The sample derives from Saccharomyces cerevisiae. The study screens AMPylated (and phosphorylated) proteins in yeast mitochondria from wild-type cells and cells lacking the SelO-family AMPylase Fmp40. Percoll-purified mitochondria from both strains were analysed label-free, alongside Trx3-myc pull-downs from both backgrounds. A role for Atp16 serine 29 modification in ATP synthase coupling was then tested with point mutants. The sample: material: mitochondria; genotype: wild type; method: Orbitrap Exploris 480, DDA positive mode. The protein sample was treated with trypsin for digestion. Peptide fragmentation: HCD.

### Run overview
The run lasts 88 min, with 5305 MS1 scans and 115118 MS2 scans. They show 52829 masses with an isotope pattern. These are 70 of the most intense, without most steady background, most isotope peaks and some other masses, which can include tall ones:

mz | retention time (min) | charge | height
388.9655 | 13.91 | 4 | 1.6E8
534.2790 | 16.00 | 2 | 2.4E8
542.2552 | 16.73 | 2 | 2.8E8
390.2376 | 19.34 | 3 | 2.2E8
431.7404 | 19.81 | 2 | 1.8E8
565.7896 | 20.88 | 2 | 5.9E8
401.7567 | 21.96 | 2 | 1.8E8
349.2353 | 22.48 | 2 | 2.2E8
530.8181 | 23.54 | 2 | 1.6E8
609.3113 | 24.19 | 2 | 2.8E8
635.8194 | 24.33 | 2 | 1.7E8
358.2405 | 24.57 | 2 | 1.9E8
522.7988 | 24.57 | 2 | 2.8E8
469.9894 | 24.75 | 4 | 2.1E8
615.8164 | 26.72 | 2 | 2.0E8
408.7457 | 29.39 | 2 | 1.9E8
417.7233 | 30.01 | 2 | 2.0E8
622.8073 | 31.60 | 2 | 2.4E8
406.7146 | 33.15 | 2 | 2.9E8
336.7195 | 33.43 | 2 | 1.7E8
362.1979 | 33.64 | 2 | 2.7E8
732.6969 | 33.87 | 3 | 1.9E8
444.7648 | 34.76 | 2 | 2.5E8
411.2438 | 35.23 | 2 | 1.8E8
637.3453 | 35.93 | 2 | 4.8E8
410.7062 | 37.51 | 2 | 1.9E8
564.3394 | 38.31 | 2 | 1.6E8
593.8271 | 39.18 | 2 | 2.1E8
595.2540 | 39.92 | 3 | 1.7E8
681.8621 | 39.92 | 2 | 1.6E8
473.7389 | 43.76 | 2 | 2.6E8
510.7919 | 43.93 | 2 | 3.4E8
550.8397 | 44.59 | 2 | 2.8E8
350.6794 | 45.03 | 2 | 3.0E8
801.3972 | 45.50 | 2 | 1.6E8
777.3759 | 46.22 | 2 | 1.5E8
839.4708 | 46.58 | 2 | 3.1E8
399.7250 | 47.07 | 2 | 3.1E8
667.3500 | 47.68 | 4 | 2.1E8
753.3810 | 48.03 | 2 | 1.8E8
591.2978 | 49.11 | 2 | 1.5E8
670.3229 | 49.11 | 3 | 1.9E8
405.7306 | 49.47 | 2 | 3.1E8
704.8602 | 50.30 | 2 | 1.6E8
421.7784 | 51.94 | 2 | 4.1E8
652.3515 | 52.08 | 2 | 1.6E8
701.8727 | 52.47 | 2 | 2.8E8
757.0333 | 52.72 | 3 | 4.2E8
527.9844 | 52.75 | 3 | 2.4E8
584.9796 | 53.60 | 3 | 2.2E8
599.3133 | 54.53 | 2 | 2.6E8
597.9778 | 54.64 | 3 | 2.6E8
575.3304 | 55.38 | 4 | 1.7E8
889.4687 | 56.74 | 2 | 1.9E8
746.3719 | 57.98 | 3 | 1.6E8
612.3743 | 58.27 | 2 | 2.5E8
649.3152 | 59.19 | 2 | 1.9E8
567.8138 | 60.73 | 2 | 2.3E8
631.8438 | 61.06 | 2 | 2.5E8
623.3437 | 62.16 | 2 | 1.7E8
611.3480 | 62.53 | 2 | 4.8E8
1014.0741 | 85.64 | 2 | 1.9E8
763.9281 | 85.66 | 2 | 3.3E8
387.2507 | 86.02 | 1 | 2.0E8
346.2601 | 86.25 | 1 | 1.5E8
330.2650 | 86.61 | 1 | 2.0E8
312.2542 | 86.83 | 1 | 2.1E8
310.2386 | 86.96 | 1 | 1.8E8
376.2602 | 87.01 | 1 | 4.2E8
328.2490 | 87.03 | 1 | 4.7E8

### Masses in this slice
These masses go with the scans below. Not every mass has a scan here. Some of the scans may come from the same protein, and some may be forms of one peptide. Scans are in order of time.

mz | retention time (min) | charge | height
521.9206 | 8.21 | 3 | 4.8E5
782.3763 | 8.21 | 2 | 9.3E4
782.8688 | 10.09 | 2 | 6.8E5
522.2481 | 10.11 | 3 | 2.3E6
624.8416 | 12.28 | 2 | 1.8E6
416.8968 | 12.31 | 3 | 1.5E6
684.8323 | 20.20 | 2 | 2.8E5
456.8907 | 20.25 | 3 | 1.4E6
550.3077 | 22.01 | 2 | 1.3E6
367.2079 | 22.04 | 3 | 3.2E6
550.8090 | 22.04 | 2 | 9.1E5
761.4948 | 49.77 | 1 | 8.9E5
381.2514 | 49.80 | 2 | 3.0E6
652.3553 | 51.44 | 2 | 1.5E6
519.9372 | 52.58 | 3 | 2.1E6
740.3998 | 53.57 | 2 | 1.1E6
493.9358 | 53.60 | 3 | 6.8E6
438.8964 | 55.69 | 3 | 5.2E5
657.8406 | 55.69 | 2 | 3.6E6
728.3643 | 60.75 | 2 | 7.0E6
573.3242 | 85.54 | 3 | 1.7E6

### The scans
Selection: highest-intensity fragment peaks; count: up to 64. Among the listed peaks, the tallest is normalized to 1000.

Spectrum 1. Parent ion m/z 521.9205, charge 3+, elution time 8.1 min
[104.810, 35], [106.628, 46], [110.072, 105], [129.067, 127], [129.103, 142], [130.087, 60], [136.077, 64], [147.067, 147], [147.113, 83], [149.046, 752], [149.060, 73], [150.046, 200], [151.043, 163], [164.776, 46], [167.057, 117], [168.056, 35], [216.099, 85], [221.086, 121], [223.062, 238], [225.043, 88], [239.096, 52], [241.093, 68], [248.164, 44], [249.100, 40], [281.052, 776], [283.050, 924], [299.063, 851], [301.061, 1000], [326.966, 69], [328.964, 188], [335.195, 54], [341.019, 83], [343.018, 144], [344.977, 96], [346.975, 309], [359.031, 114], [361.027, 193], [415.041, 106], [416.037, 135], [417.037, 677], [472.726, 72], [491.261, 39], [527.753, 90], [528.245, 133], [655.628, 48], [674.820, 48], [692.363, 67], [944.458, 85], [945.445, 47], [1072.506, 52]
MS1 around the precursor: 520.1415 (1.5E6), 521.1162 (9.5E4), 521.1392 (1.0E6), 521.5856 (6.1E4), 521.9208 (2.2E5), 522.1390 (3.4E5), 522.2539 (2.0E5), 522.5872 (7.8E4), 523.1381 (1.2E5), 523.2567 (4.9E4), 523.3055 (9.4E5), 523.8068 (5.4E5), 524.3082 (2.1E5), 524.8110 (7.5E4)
Putative peptide: TNYIQHDNGSVSTK (90%)
Source protein: Mitochondrial chaperone BCS1 (BCS1, P32839)
Fragment annotation:
* 110.072 = immonium H
* 129.103 = y1-H2O
* 130.087 = y1-NH3
* 136.077 = immonium Y
* 147.113 = y1
* 216.099 = b2
* 248.164 = y2
* 335.195 = y3
* 472.726 = y9^2+
* 527.753 = y10-H2O^2+
* 528.245 = y10-NH3^2+
* 674.820 = y12^2+
* 692.363 = y7
* 944.458 = y9
* 1072.506 = y10

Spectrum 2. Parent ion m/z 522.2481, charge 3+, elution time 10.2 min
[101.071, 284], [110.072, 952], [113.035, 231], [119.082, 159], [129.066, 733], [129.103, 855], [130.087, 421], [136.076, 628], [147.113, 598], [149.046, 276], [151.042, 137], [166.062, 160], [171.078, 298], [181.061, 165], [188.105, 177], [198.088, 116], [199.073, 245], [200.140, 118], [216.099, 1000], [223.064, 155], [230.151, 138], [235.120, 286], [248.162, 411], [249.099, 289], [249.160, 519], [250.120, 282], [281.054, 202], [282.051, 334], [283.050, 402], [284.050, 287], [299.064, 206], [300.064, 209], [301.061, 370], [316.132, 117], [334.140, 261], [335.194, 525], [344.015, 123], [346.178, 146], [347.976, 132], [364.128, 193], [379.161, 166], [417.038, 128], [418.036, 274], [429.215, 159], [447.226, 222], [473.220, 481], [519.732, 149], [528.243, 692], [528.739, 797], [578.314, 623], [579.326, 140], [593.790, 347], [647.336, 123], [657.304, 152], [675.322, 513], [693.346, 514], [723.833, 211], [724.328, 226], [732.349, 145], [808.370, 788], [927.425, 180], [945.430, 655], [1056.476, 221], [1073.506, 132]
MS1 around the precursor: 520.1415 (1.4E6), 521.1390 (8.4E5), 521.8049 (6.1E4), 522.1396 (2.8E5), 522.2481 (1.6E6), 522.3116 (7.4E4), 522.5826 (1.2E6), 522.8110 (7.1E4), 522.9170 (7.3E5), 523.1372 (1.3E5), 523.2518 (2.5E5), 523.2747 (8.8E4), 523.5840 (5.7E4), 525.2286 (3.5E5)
Against scan 1, the neutral mass is about 0.98 Da heavier. The peaks in common include that scan's b2, y1, y2 and y3. Shifted by that mass, divided by the ion's charge: scan 1's y7 to 693.346, y9 to 945.430, y9^2+ to 473.220, y12^2+ to 675.322.
Putative peptide: TNYIQHDN[Deamidated]GSVSTK (99%)
Source protein: Mitochondrial chaperone BCS1 (BCS1, P32839)
Fragment annotation:
* 101.071 = immonium Q
* 110.072 = immonium H
* 129.103 = y1-H2O
* 130.087 = y1-NH3
* 136.076 = immonium Y
* 147.113 = y1
* 188.105 = a2
* 198.088 = b2-H2O
* 199.073 = b2-NH3
* 216.099 = b2
* 230.151 = y2-H2O
* 248.162 = y2
* 335.194 = y3
* 379.161 = b3
* 473.220 = y9^2+
* 528.243 = y10-H2O^2+
* 528.739 = y10-NH3^2+
* 578.314 = y6
* 593.790 = y11^2+
* 675.322 = y12^2+
* 693.346 = y7
* 723.833 = y13-NH3^2+
* 724.328 = y13-NH3^2+ iso1
* 732.349 = y13^2+
* 808.370 = y8
* 927.425 = y9-H2O
* 945.430 = y9

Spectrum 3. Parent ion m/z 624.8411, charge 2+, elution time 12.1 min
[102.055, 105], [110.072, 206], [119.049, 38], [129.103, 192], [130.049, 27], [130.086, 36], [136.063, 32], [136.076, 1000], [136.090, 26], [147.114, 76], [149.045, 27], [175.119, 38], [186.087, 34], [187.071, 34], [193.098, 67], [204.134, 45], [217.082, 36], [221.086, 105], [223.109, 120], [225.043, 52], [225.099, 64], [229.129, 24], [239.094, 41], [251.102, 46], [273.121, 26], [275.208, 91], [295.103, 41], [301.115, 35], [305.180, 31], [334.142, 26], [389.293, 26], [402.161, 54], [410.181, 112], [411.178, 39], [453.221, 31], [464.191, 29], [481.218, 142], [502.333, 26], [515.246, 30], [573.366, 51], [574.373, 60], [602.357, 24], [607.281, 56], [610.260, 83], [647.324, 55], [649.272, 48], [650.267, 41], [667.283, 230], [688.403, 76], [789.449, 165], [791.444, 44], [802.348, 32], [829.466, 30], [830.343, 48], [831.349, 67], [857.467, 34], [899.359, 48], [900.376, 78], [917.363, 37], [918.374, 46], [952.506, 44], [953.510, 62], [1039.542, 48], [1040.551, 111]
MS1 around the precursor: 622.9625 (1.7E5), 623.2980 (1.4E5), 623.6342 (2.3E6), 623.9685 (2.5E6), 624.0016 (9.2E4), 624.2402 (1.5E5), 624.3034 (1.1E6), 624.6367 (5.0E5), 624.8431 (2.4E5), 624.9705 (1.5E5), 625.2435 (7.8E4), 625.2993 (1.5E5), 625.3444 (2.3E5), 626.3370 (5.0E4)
Putative peptide: RFTGNAPLSTGK (90%)
Source protein: Mitochondrial protein PET191 (PET191, Q02772)
Fragment annotation:
* 129.103 = y1-H2O
* 130.086 = y1-NH3
* 147.114 = y1
* 204.134 = y2
* 305.180 = y3
* 602.357 = y6
* 647.324 = b6
* 829.466 = a8
* 857.467 = b8

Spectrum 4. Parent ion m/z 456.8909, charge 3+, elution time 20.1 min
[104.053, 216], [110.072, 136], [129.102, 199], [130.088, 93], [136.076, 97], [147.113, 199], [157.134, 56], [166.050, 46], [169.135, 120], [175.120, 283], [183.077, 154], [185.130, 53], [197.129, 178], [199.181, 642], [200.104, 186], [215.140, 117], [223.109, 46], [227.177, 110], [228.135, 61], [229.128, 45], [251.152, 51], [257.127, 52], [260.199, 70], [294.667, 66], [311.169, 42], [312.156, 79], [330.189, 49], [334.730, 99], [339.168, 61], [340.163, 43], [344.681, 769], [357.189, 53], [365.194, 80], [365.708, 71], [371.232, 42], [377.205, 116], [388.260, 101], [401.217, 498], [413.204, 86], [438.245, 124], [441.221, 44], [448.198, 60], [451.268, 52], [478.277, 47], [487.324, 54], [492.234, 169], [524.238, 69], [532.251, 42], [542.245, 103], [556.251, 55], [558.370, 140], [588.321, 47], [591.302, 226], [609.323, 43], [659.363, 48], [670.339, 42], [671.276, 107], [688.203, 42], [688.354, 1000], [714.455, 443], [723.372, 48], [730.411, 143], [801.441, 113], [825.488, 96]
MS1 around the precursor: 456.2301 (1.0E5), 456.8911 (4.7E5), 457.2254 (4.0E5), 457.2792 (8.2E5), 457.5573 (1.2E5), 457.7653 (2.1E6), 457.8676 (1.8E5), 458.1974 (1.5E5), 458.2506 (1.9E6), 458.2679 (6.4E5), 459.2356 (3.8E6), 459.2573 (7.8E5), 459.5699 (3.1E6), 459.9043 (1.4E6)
Putative peptide: LNHLMNNMPER (99%)
Source protein: Mitochondrial chaperone BCS1 (BCS1, P32839)
Fragment annotation:
* 104.053 = immonium M
* 110.072 = immonium H
* 175.120 = y1
* 228.135 = b2
* 365.194 = b3
* 401.217 = y3
* 478.277 = b4
* 524.238 = b9-H2O^2+
* 532.251 = y4
* 591.302 = b5-H2O
* 609.323 = b5
* 723.372 = b6
Looks chimeric with: LIPVDTEK (2+, m/z 457.77): y1 147.113, b2 227.177, y3 377.205, y4 492.234, y6 688.354, y7 801.441

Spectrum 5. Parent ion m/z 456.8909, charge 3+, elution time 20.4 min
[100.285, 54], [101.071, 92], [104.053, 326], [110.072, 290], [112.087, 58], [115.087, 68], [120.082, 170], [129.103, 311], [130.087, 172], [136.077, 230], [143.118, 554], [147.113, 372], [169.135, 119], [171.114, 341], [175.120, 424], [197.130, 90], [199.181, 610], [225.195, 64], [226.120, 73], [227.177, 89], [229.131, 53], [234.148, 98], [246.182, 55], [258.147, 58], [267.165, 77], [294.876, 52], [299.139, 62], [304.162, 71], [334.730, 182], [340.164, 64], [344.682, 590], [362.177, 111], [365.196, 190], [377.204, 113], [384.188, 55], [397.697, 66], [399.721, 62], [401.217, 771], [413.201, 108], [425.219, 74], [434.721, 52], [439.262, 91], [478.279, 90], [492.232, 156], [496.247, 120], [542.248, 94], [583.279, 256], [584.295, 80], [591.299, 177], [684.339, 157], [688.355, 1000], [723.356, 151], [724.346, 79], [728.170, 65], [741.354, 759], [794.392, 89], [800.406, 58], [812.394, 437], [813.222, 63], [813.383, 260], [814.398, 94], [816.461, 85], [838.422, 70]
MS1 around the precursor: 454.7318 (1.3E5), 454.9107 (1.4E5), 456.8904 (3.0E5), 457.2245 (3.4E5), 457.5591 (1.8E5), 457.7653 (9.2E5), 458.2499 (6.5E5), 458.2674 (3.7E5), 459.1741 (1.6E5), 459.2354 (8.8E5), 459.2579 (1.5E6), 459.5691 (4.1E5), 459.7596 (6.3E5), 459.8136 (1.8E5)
The same precursor as scan 4 and at about the same time. Recurring here: that scan's b3, b4, b6, y1 and y3.
Putative peptide: LNHLMNNMPER (99%)
Source protein: Mitochondrial chaperone BCS1 (BCS1, P32839)
Fragment annotation:
* 104.053 = immonium M
* 110.072 = immonium H
* 112.087 = immonium R-NH3
* 175.120 = y1
* 304.162 = y2
* 365.196 = b3
* 384.188 = y3-NH3
* 401.217 = y3
* 478.279 = b4
* 591.299 = b5-H2O
* 723.356 = b6

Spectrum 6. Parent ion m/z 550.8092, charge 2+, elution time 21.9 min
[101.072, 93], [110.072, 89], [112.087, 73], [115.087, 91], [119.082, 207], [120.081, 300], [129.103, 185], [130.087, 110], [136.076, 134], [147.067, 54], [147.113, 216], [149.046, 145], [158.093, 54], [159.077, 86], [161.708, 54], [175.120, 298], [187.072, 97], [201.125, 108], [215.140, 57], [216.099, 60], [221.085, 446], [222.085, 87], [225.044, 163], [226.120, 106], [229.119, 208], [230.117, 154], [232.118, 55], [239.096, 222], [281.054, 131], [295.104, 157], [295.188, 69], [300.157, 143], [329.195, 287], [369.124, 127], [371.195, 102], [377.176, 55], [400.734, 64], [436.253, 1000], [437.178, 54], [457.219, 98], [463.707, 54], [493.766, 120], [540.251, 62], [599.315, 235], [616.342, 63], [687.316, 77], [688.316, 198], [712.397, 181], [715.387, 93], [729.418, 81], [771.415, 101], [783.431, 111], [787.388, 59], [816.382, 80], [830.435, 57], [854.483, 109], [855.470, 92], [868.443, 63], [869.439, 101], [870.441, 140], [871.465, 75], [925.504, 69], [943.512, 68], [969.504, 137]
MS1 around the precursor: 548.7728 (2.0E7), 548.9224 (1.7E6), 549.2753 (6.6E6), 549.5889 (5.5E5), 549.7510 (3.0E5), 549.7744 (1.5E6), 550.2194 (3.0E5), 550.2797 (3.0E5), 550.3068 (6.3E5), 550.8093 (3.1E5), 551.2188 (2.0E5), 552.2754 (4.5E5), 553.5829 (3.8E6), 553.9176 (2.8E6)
Putative peptide: LDAAIMRPGR isolated at M+1 (99%)
Source protein: Mitochondrial chaperone BCS1 (BCS1, P32839)
Fragment annotation:
* 112.087 = immonium R-NH3
* 158.093 = y1-NH3
* 159.077 = DA-CO internal
* 175.120 = y1
* 187.072 = DA internal
* 201.125 = a2
* 229.119 = b2
* 300.157 = b3
* 329.195 = y3
* 371.195 = b4
* 400.734 = y7^2+
* 436.253 = y8^2+
* 493.766 = y9^2+
* 599.315 = y5-NH3
* 616.342 = y5
* 712.397 = y6-NH3
* 729.418 = y6
* 771.415 = b7
* 783.431 = y7-NH3
* 925.504 = b9
* 969.504 = y9-NH3

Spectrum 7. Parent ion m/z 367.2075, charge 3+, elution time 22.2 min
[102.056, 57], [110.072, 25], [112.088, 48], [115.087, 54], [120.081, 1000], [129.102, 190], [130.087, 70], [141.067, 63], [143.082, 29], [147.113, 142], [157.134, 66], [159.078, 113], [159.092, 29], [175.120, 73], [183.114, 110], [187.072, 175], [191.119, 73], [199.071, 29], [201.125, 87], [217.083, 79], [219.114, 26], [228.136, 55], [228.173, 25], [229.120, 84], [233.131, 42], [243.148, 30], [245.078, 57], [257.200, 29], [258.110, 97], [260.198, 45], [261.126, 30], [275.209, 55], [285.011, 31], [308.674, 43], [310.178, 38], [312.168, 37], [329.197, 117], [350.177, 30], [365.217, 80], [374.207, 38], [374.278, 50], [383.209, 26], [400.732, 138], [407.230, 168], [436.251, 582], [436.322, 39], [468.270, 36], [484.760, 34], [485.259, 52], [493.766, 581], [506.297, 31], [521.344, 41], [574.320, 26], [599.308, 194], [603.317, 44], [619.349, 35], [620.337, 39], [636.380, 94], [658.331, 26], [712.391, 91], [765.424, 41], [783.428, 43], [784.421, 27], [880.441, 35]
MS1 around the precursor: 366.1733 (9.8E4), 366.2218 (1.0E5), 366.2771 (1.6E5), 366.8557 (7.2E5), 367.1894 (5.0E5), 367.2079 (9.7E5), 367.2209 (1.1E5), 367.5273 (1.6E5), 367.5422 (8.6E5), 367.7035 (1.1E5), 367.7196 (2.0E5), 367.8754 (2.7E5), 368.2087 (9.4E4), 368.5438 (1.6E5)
Putative peptide: LDAAIMRPGR (99%)
Source protein: Mitochondrial chaperone BCS1 (BCS1, P32839)
Fragment annotation:
* 112.088 = immonium R-NH3
* 175.120 = y1
* 201.125 = a2
* 229.120 = b2
* 243.148 = y4^2+
* 258.110 = DAA internal
* 308.674 = y5^2+
* 312.168 = y3-NH3
* 329.197 = y3
* 365.217 = y6^2+
* 400.732 = y7^2+
* 436.251 = y8^2+
* 468.270 = y4-NH3
* 484.760 = y9-H2O^2+
* 485.259 = y9-NH3^2+
* 493.766 = y9^2+
* 599.308 = y5-NH3
* 712.391 = y6-NH3
* 783.428 = y7-NH3

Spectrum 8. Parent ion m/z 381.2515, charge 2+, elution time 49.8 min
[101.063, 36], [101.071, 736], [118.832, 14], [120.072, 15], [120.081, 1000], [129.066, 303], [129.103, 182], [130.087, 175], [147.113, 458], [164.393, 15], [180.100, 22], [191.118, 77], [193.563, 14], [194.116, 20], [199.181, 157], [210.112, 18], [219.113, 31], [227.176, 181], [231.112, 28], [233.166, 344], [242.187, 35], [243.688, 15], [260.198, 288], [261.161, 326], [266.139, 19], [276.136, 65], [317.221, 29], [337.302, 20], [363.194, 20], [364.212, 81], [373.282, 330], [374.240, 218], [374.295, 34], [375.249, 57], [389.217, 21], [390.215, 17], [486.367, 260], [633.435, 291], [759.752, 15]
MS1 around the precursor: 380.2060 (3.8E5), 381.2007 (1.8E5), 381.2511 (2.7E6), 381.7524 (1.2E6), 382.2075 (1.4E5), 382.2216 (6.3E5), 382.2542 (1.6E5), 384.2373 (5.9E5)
Putative peptide: GAFILIK (99%)
Source protein: Mitochondrial chaperone BCS1 (BCS1, P32839)
Fragment annotation:
* 101.071 = a2
* 120.081 = immonium F
* 129.066 = b2
* 129.103 = y1-H2O
* 130.087 = y1-NH3
* 147.113 = y1
* 191.118 = AF-CO internal
* 199.181 = IL-CO internal
* 219.113 = AF internal
* 227.176 = IL internal
* 233.166 = FI-CO internal
* 242.187 = y2-H2O
* 243.688 = y4^2+
* 260.198 = y2
* 261.161 = FI internal
* 276.136 = b3
* 317.221 = y5^2+
* 373.282 = y3
* 389.217 = b4
* 486.367 = y4
* 633.435 = y5

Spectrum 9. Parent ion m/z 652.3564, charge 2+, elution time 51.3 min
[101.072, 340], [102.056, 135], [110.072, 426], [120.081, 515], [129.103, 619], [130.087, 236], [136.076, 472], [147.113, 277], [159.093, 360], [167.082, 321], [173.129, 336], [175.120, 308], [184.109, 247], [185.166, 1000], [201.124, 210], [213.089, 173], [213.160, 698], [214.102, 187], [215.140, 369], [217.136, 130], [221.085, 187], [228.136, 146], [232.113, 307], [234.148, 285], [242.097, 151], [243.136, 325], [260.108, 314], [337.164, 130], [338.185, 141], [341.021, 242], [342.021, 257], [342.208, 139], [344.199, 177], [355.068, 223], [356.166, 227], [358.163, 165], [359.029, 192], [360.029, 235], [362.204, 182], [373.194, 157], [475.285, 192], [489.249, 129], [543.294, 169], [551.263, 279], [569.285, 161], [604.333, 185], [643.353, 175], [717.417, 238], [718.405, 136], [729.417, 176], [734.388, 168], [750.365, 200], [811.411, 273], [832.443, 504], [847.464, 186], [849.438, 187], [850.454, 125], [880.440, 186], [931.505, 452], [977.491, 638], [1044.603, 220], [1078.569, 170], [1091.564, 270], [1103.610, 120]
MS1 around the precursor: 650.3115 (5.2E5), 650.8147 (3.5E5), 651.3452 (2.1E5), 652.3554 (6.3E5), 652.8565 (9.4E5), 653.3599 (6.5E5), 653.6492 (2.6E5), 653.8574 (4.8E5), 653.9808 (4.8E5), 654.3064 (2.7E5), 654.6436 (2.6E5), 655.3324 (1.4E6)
Putative peptide: QMIVDLEIQSK (90%)
Source protein: Mitochondrial chaperone BCS1 (BCS1, P32839)
Fragment annotation:
* 101.072 = a1
* 102.056 = immonium E
* 129.103 = y1-H2O
* 130.087 = y1-NH3
* 147.113 = y1
* 232.113 = a2
* 234.148 = y2
* 242.097 = b2-H2O
* 260.108 = b2
* 344.199 = y3-H2O
* 356.166 = b3-NH3
* 358.163 = DLE internal
* 362.204 = y3
* 373.194 = b3
* 475.285 = y4
* 569.285 = b5-H2O
* 604.333 = y5
* 643.353 = precursor-H2O^2+
* 717.417 = y6
* 811.411 = b7-H2O
* 832.443 = y7
* 931.505 = y8
* 1044.603 = y9

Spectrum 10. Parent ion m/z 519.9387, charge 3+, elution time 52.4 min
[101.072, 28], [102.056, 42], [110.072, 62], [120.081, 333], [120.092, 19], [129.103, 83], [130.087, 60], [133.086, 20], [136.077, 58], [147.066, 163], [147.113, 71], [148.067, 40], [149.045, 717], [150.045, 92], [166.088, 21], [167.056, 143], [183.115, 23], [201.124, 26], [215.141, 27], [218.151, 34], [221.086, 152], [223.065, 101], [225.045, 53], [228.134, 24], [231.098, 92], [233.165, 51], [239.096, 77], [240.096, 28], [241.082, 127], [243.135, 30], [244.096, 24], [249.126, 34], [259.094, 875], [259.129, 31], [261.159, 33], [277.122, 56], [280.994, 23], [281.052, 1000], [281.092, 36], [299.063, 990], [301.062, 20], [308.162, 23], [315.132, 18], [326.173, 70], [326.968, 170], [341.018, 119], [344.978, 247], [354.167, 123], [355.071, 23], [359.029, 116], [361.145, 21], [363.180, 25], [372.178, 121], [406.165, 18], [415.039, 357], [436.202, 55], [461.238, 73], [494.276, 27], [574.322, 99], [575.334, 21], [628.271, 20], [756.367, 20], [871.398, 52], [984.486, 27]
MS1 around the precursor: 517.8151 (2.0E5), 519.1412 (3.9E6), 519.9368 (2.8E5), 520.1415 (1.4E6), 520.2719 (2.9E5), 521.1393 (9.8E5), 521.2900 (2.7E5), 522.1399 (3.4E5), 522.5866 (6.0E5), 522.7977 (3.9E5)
Putative peptide: DKHLFDDILNEAK (90%)
Source protein: Mitochondrial chaperone BCS1 (BCS1, P32839)
Fragment annotation:
* 102.056 = immonium E
* 110.072 = immonium H
* 120.081 = immonium F
* 129.103 = y1-H2O
* 130.087 = y1-NH3
* 147.113 = y1
* 201.124 = y2-NH3
* 218.151 = y2
* 363.180 = b3-H2O
* 436.202 = b7^2+
* 461.238 = y4
* 494.276 = b4
* 574.322 = y5
* 756.367 = b6
* 871.398 = b7
* 984.486 = b8

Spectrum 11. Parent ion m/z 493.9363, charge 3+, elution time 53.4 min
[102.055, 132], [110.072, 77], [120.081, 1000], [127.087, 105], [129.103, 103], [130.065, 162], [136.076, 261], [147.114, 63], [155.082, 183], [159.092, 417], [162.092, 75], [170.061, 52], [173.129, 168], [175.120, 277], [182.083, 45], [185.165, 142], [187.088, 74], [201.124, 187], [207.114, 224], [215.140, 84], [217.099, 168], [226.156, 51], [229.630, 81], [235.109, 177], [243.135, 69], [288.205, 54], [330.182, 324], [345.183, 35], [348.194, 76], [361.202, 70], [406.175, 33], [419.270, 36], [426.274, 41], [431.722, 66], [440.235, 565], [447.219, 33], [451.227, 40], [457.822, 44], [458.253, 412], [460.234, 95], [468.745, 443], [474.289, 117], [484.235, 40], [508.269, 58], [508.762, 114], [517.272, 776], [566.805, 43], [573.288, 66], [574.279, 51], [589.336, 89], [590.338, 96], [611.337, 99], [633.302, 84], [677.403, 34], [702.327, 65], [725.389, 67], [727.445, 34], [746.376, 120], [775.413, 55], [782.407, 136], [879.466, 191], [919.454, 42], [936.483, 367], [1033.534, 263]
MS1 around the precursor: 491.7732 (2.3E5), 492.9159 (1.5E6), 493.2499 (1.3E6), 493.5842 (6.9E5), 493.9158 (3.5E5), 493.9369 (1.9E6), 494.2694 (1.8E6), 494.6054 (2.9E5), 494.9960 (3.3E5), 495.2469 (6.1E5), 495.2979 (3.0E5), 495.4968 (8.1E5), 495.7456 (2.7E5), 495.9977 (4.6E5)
Putative peptide: FSLVPGPGNHWIR (99%)
Source protein: Mitochondrial chaperone BCS1 (BCS1, P32839)
Fragment annotation:
* 110.072 = immonium H
* 120.081 = immonium F
* 127.087 = PG-CO internal
* 155.082 = PG internal
* 159.092 = immonium W
* 173.129 = SL-CO internal
* 175.120 = y1
* 201.124 = SL internal
* 207.114 = a2
* 217.099 = b2-H2O
* 235.109 = b2
* 288.205 = y2
* 330.182 = b3-H2O
* 348.194 = b3
* 431.722 = y7-NH3^2+
* 440.235 = y7^2+
* 460.234 = y8-NH3^2+
* 468.745 = y8^2+
* 474.289 = y3
* 508.762 = y9-NH3^2+
* 517.272 = y9^2+
* 566.805 = y10^2+
* 611.337 = y4
* 725.389 = y5
* 782.407 = y6
* 879.466 = y7
* 919.454 = y8-NH3
* 936.483 = y8
* 1033.534 = y9
Looks chimeric with: KPSIYWEDPWR (3+, m/z 492.92): b2 226.156, y2 361.202, b4 426.274, y3 458.253, b5 589.336, y5 702.327, b6 775.413

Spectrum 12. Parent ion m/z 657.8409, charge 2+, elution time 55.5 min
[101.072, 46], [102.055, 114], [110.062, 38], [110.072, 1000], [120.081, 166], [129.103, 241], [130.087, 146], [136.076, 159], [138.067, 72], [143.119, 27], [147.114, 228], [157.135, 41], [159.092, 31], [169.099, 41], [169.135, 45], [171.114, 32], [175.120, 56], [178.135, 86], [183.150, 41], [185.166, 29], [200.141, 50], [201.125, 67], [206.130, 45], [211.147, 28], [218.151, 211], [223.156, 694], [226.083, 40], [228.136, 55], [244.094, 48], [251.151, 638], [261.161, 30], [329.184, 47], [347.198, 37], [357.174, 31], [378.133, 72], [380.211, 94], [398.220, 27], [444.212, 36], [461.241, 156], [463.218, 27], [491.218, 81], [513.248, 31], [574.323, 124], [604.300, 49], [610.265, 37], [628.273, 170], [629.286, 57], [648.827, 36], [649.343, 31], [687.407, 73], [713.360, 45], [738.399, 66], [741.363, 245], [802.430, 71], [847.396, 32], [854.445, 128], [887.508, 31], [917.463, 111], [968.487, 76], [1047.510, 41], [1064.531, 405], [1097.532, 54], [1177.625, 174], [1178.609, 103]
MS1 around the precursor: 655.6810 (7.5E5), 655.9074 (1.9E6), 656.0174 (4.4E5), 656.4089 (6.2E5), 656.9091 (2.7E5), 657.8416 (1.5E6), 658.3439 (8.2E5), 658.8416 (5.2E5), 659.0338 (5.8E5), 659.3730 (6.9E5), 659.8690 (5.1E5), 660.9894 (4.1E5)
Relative to scan 10, this peptide measures about 243.13 Da lighter. The peaks in common include that scan's y1, y2, y4 and y5. Moved by the same mass: that scan's b4 to 251.151 (b2 here), b6 to 513.248 (b4 here), b7 to 628.273 (b5 here), b8 to 741.363 (b6 here).
Putative peptide: HLFDDILNEAK (99%)
Source protein: Mitochondrial chaperone BCS1 (BCS1, P32839)
Fragment annotation:
* 102.055 = immonium E
* 110.072 = immonium H
* 120.081 = immonium F
* 129.103 = y1-H2O
* 130.087 = y1-NH3
* 147.114 = y1
* 200.141 = y2-H2O
* 201.125 = y2-NH3
* 218.151 = y2
* 223.156 = a2
* 226.083 = NE-H2O internal
* 228.136 = LN internal
* 244.094 = NE internal
* 251.151 = b2
* 261.161 = LF internal
* 329.184 = y3-H2O
* 347.198 = y3
* 378.133 = FDD internal
* 380.211 = b3-H2O
* 398.220 = b3
* 444.212 = y4-NH3
* 461.241 = y4
* 491.218 = LFDD internal
* 513.248 = b4
* 574.323 = y5
* 610.265 = b5-H2O
* 628.273 = b5
* 687.407 = y6
* 741.363 = b6
* 802.430 = y7
* 854.445 = b7
* 917.463 = y8
* 968.487 = b8
* 1047.510 = y9-NH3
* 1064.531 = y9
* 1097.532 = b9
* 1177.625 = y10

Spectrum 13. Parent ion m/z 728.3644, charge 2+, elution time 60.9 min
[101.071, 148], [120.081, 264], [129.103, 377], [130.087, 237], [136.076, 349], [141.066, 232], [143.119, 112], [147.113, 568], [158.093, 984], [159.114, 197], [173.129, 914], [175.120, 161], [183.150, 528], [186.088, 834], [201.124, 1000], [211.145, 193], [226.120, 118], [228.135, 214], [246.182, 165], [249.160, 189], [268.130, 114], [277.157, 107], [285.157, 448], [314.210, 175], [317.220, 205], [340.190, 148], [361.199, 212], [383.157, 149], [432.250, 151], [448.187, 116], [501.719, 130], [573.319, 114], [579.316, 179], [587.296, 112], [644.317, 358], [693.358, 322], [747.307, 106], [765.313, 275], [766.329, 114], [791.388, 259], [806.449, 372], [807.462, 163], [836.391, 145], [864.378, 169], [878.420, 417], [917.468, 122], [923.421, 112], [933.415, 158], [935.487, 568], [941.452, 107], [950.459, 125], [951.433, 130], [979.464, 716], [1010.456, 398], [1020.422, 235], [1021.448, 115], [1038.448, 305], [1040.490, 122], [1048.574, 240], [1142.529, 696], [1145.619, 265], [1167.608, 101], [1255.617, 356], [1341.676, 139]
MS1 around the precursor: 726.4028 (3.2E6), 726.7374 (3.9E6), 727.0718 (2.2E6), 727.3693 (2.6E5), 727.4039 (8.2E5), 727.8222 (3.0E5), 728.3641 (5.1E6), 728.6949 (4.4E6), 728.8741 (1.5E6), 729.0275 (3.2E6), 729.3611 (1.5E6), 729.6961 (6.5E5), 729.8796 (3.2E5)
Putative peptide: TVIYTSFGPEWR (90%)
Source protein: Mitochondrial chaperone BCS1 (BCS1, P32839)
Fragment annotation:
* 120.081 = immonium F
* 136.076 = immonium Y
* 158.093 = y1-NH3
* 173.129 = a2
* 175.120 = y1
* 201.124 = b2
* 314.210 = b3
* 361.199 = y2
* 587.296 = y4
* 644.317 = y5
* 791.388 = y6
* 878.420 = y7
* 979.464 = y8
* 1142.529 = y9
* 1255.617 = y10

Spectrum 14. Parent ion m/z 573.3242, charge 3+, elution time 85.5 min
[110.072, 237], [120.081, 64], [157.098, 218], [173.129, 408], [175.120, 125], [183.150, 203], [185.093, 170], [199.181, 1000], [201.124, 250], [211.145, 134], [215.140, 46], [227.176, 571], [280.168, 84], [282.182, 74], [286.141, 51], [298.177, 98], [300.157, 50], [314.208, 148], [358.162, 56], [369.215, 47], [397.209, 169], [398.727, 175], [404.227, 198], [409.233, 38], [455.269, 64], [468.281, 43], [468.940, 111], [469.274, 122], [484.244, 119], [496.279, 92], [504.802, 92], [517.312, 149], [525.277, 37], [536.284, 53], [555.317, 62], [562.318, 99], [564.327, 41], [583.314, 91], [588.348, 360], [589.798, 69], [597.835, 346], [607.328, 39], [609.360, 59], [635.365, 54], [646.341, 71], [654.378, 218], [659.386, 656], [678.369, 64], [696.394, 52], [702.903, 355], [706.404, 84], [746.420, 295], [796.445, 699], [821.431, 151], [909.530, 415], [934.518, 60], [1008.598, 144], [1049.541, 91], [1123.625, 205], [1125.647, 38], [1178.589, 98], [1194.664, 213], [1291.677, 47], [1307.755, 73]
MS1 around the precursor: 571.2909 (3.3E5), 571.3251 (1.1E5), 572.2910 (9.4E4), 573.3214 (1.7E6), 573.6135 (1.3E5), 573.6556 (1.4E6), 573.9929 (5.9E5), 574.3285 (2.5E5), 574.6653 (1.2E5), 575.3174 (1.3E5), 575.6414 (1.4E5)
Putative peptide: SILLLEDIDAAFNKR (99%)
Source protein: Mitochondrial chaperone BCS1 (BCS1, P32839)
Fragment annotation:
* 120.081 = immonium F
* 173.129 = a2
* 175.120 = y1
* 201.124 = b2
* 314.208 = b3
* 525.277 = y9^2+
* 564.327 = y4
* 589.798 = y10^2+
* 635.365 = y5
* 646.341 = y11^2+
* 706.404 = y6
* 821.431 = y7
* 934.518 = y8
* 1049.541 = y9
* 1178.589 = y10
* 1291.677 = y11

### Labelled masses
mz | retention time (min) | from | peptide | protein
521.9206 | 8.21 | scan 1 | TNYIQHDNGSVSTK | BCS1
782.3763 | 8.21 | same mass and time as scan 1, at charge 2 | TNYIQHDNGSVSTK | BCS1
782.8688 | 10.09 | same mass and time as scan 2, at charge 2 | TNYIQHDN[Deamidated]GSVSTK | BCS1
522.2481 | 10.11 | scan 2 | TNYIQHDN[Deamidated]GSVSTK | BCS1
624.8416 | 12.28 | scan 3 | RFTGNAPLSTGK | PET191
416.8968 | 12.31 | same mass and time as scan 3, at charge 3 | RFTGNAPLSTGK | PET191
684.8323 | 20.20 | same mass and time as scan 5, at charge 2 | LNHLMNNMPER | BCS1
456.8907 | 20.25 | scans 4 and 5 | LNHLMNNMPER | BCS1
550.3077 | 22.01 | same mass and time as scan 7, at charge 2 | LDAAIMRPGR | BCS1
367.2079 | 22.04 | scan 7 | LDAAIMRPGR | BCS1
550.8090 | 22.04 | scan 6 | LDAAIMRPGR isolated at M+1 | BCS1
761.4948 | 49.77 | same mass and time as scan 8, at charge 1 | GAFILIK | BCS1
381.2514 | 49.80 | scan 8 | GAFILIK | BCS1
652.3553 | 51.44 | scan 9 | QMIVDLEIQSK | BCS1
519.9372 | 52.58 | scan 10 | DKHLFDDILNEAK | BCS1
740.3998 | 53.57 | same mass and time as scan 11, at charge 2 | FSLVPGPGNHWIR | BCS1
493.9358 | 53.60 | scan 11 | FSLVPGPGNHWIR | BCS1
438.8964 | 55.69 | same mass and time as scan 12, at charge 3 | HLFDDILNEAK | BCS1
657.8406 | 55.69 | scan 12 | HLFDDILNEAK | BCS1
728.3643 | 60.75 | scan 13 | TVIYTSFGPEWR | BCS1
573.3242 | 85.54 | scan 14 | SILLLEDIDAAFNKR | BCS1

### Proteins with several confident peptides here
- Scans 1, 2, 4, 5, 6, 7, 8, 9, 10, 11, 12, 13 and 14: 10 peptides of Mitochondrial chaperone BCS1 (BCS1, P32839). These scans cover residues 82-92, 118-144, 147-153, 180-192, 203-214, 303-328 and 370-379 of its 456 residues.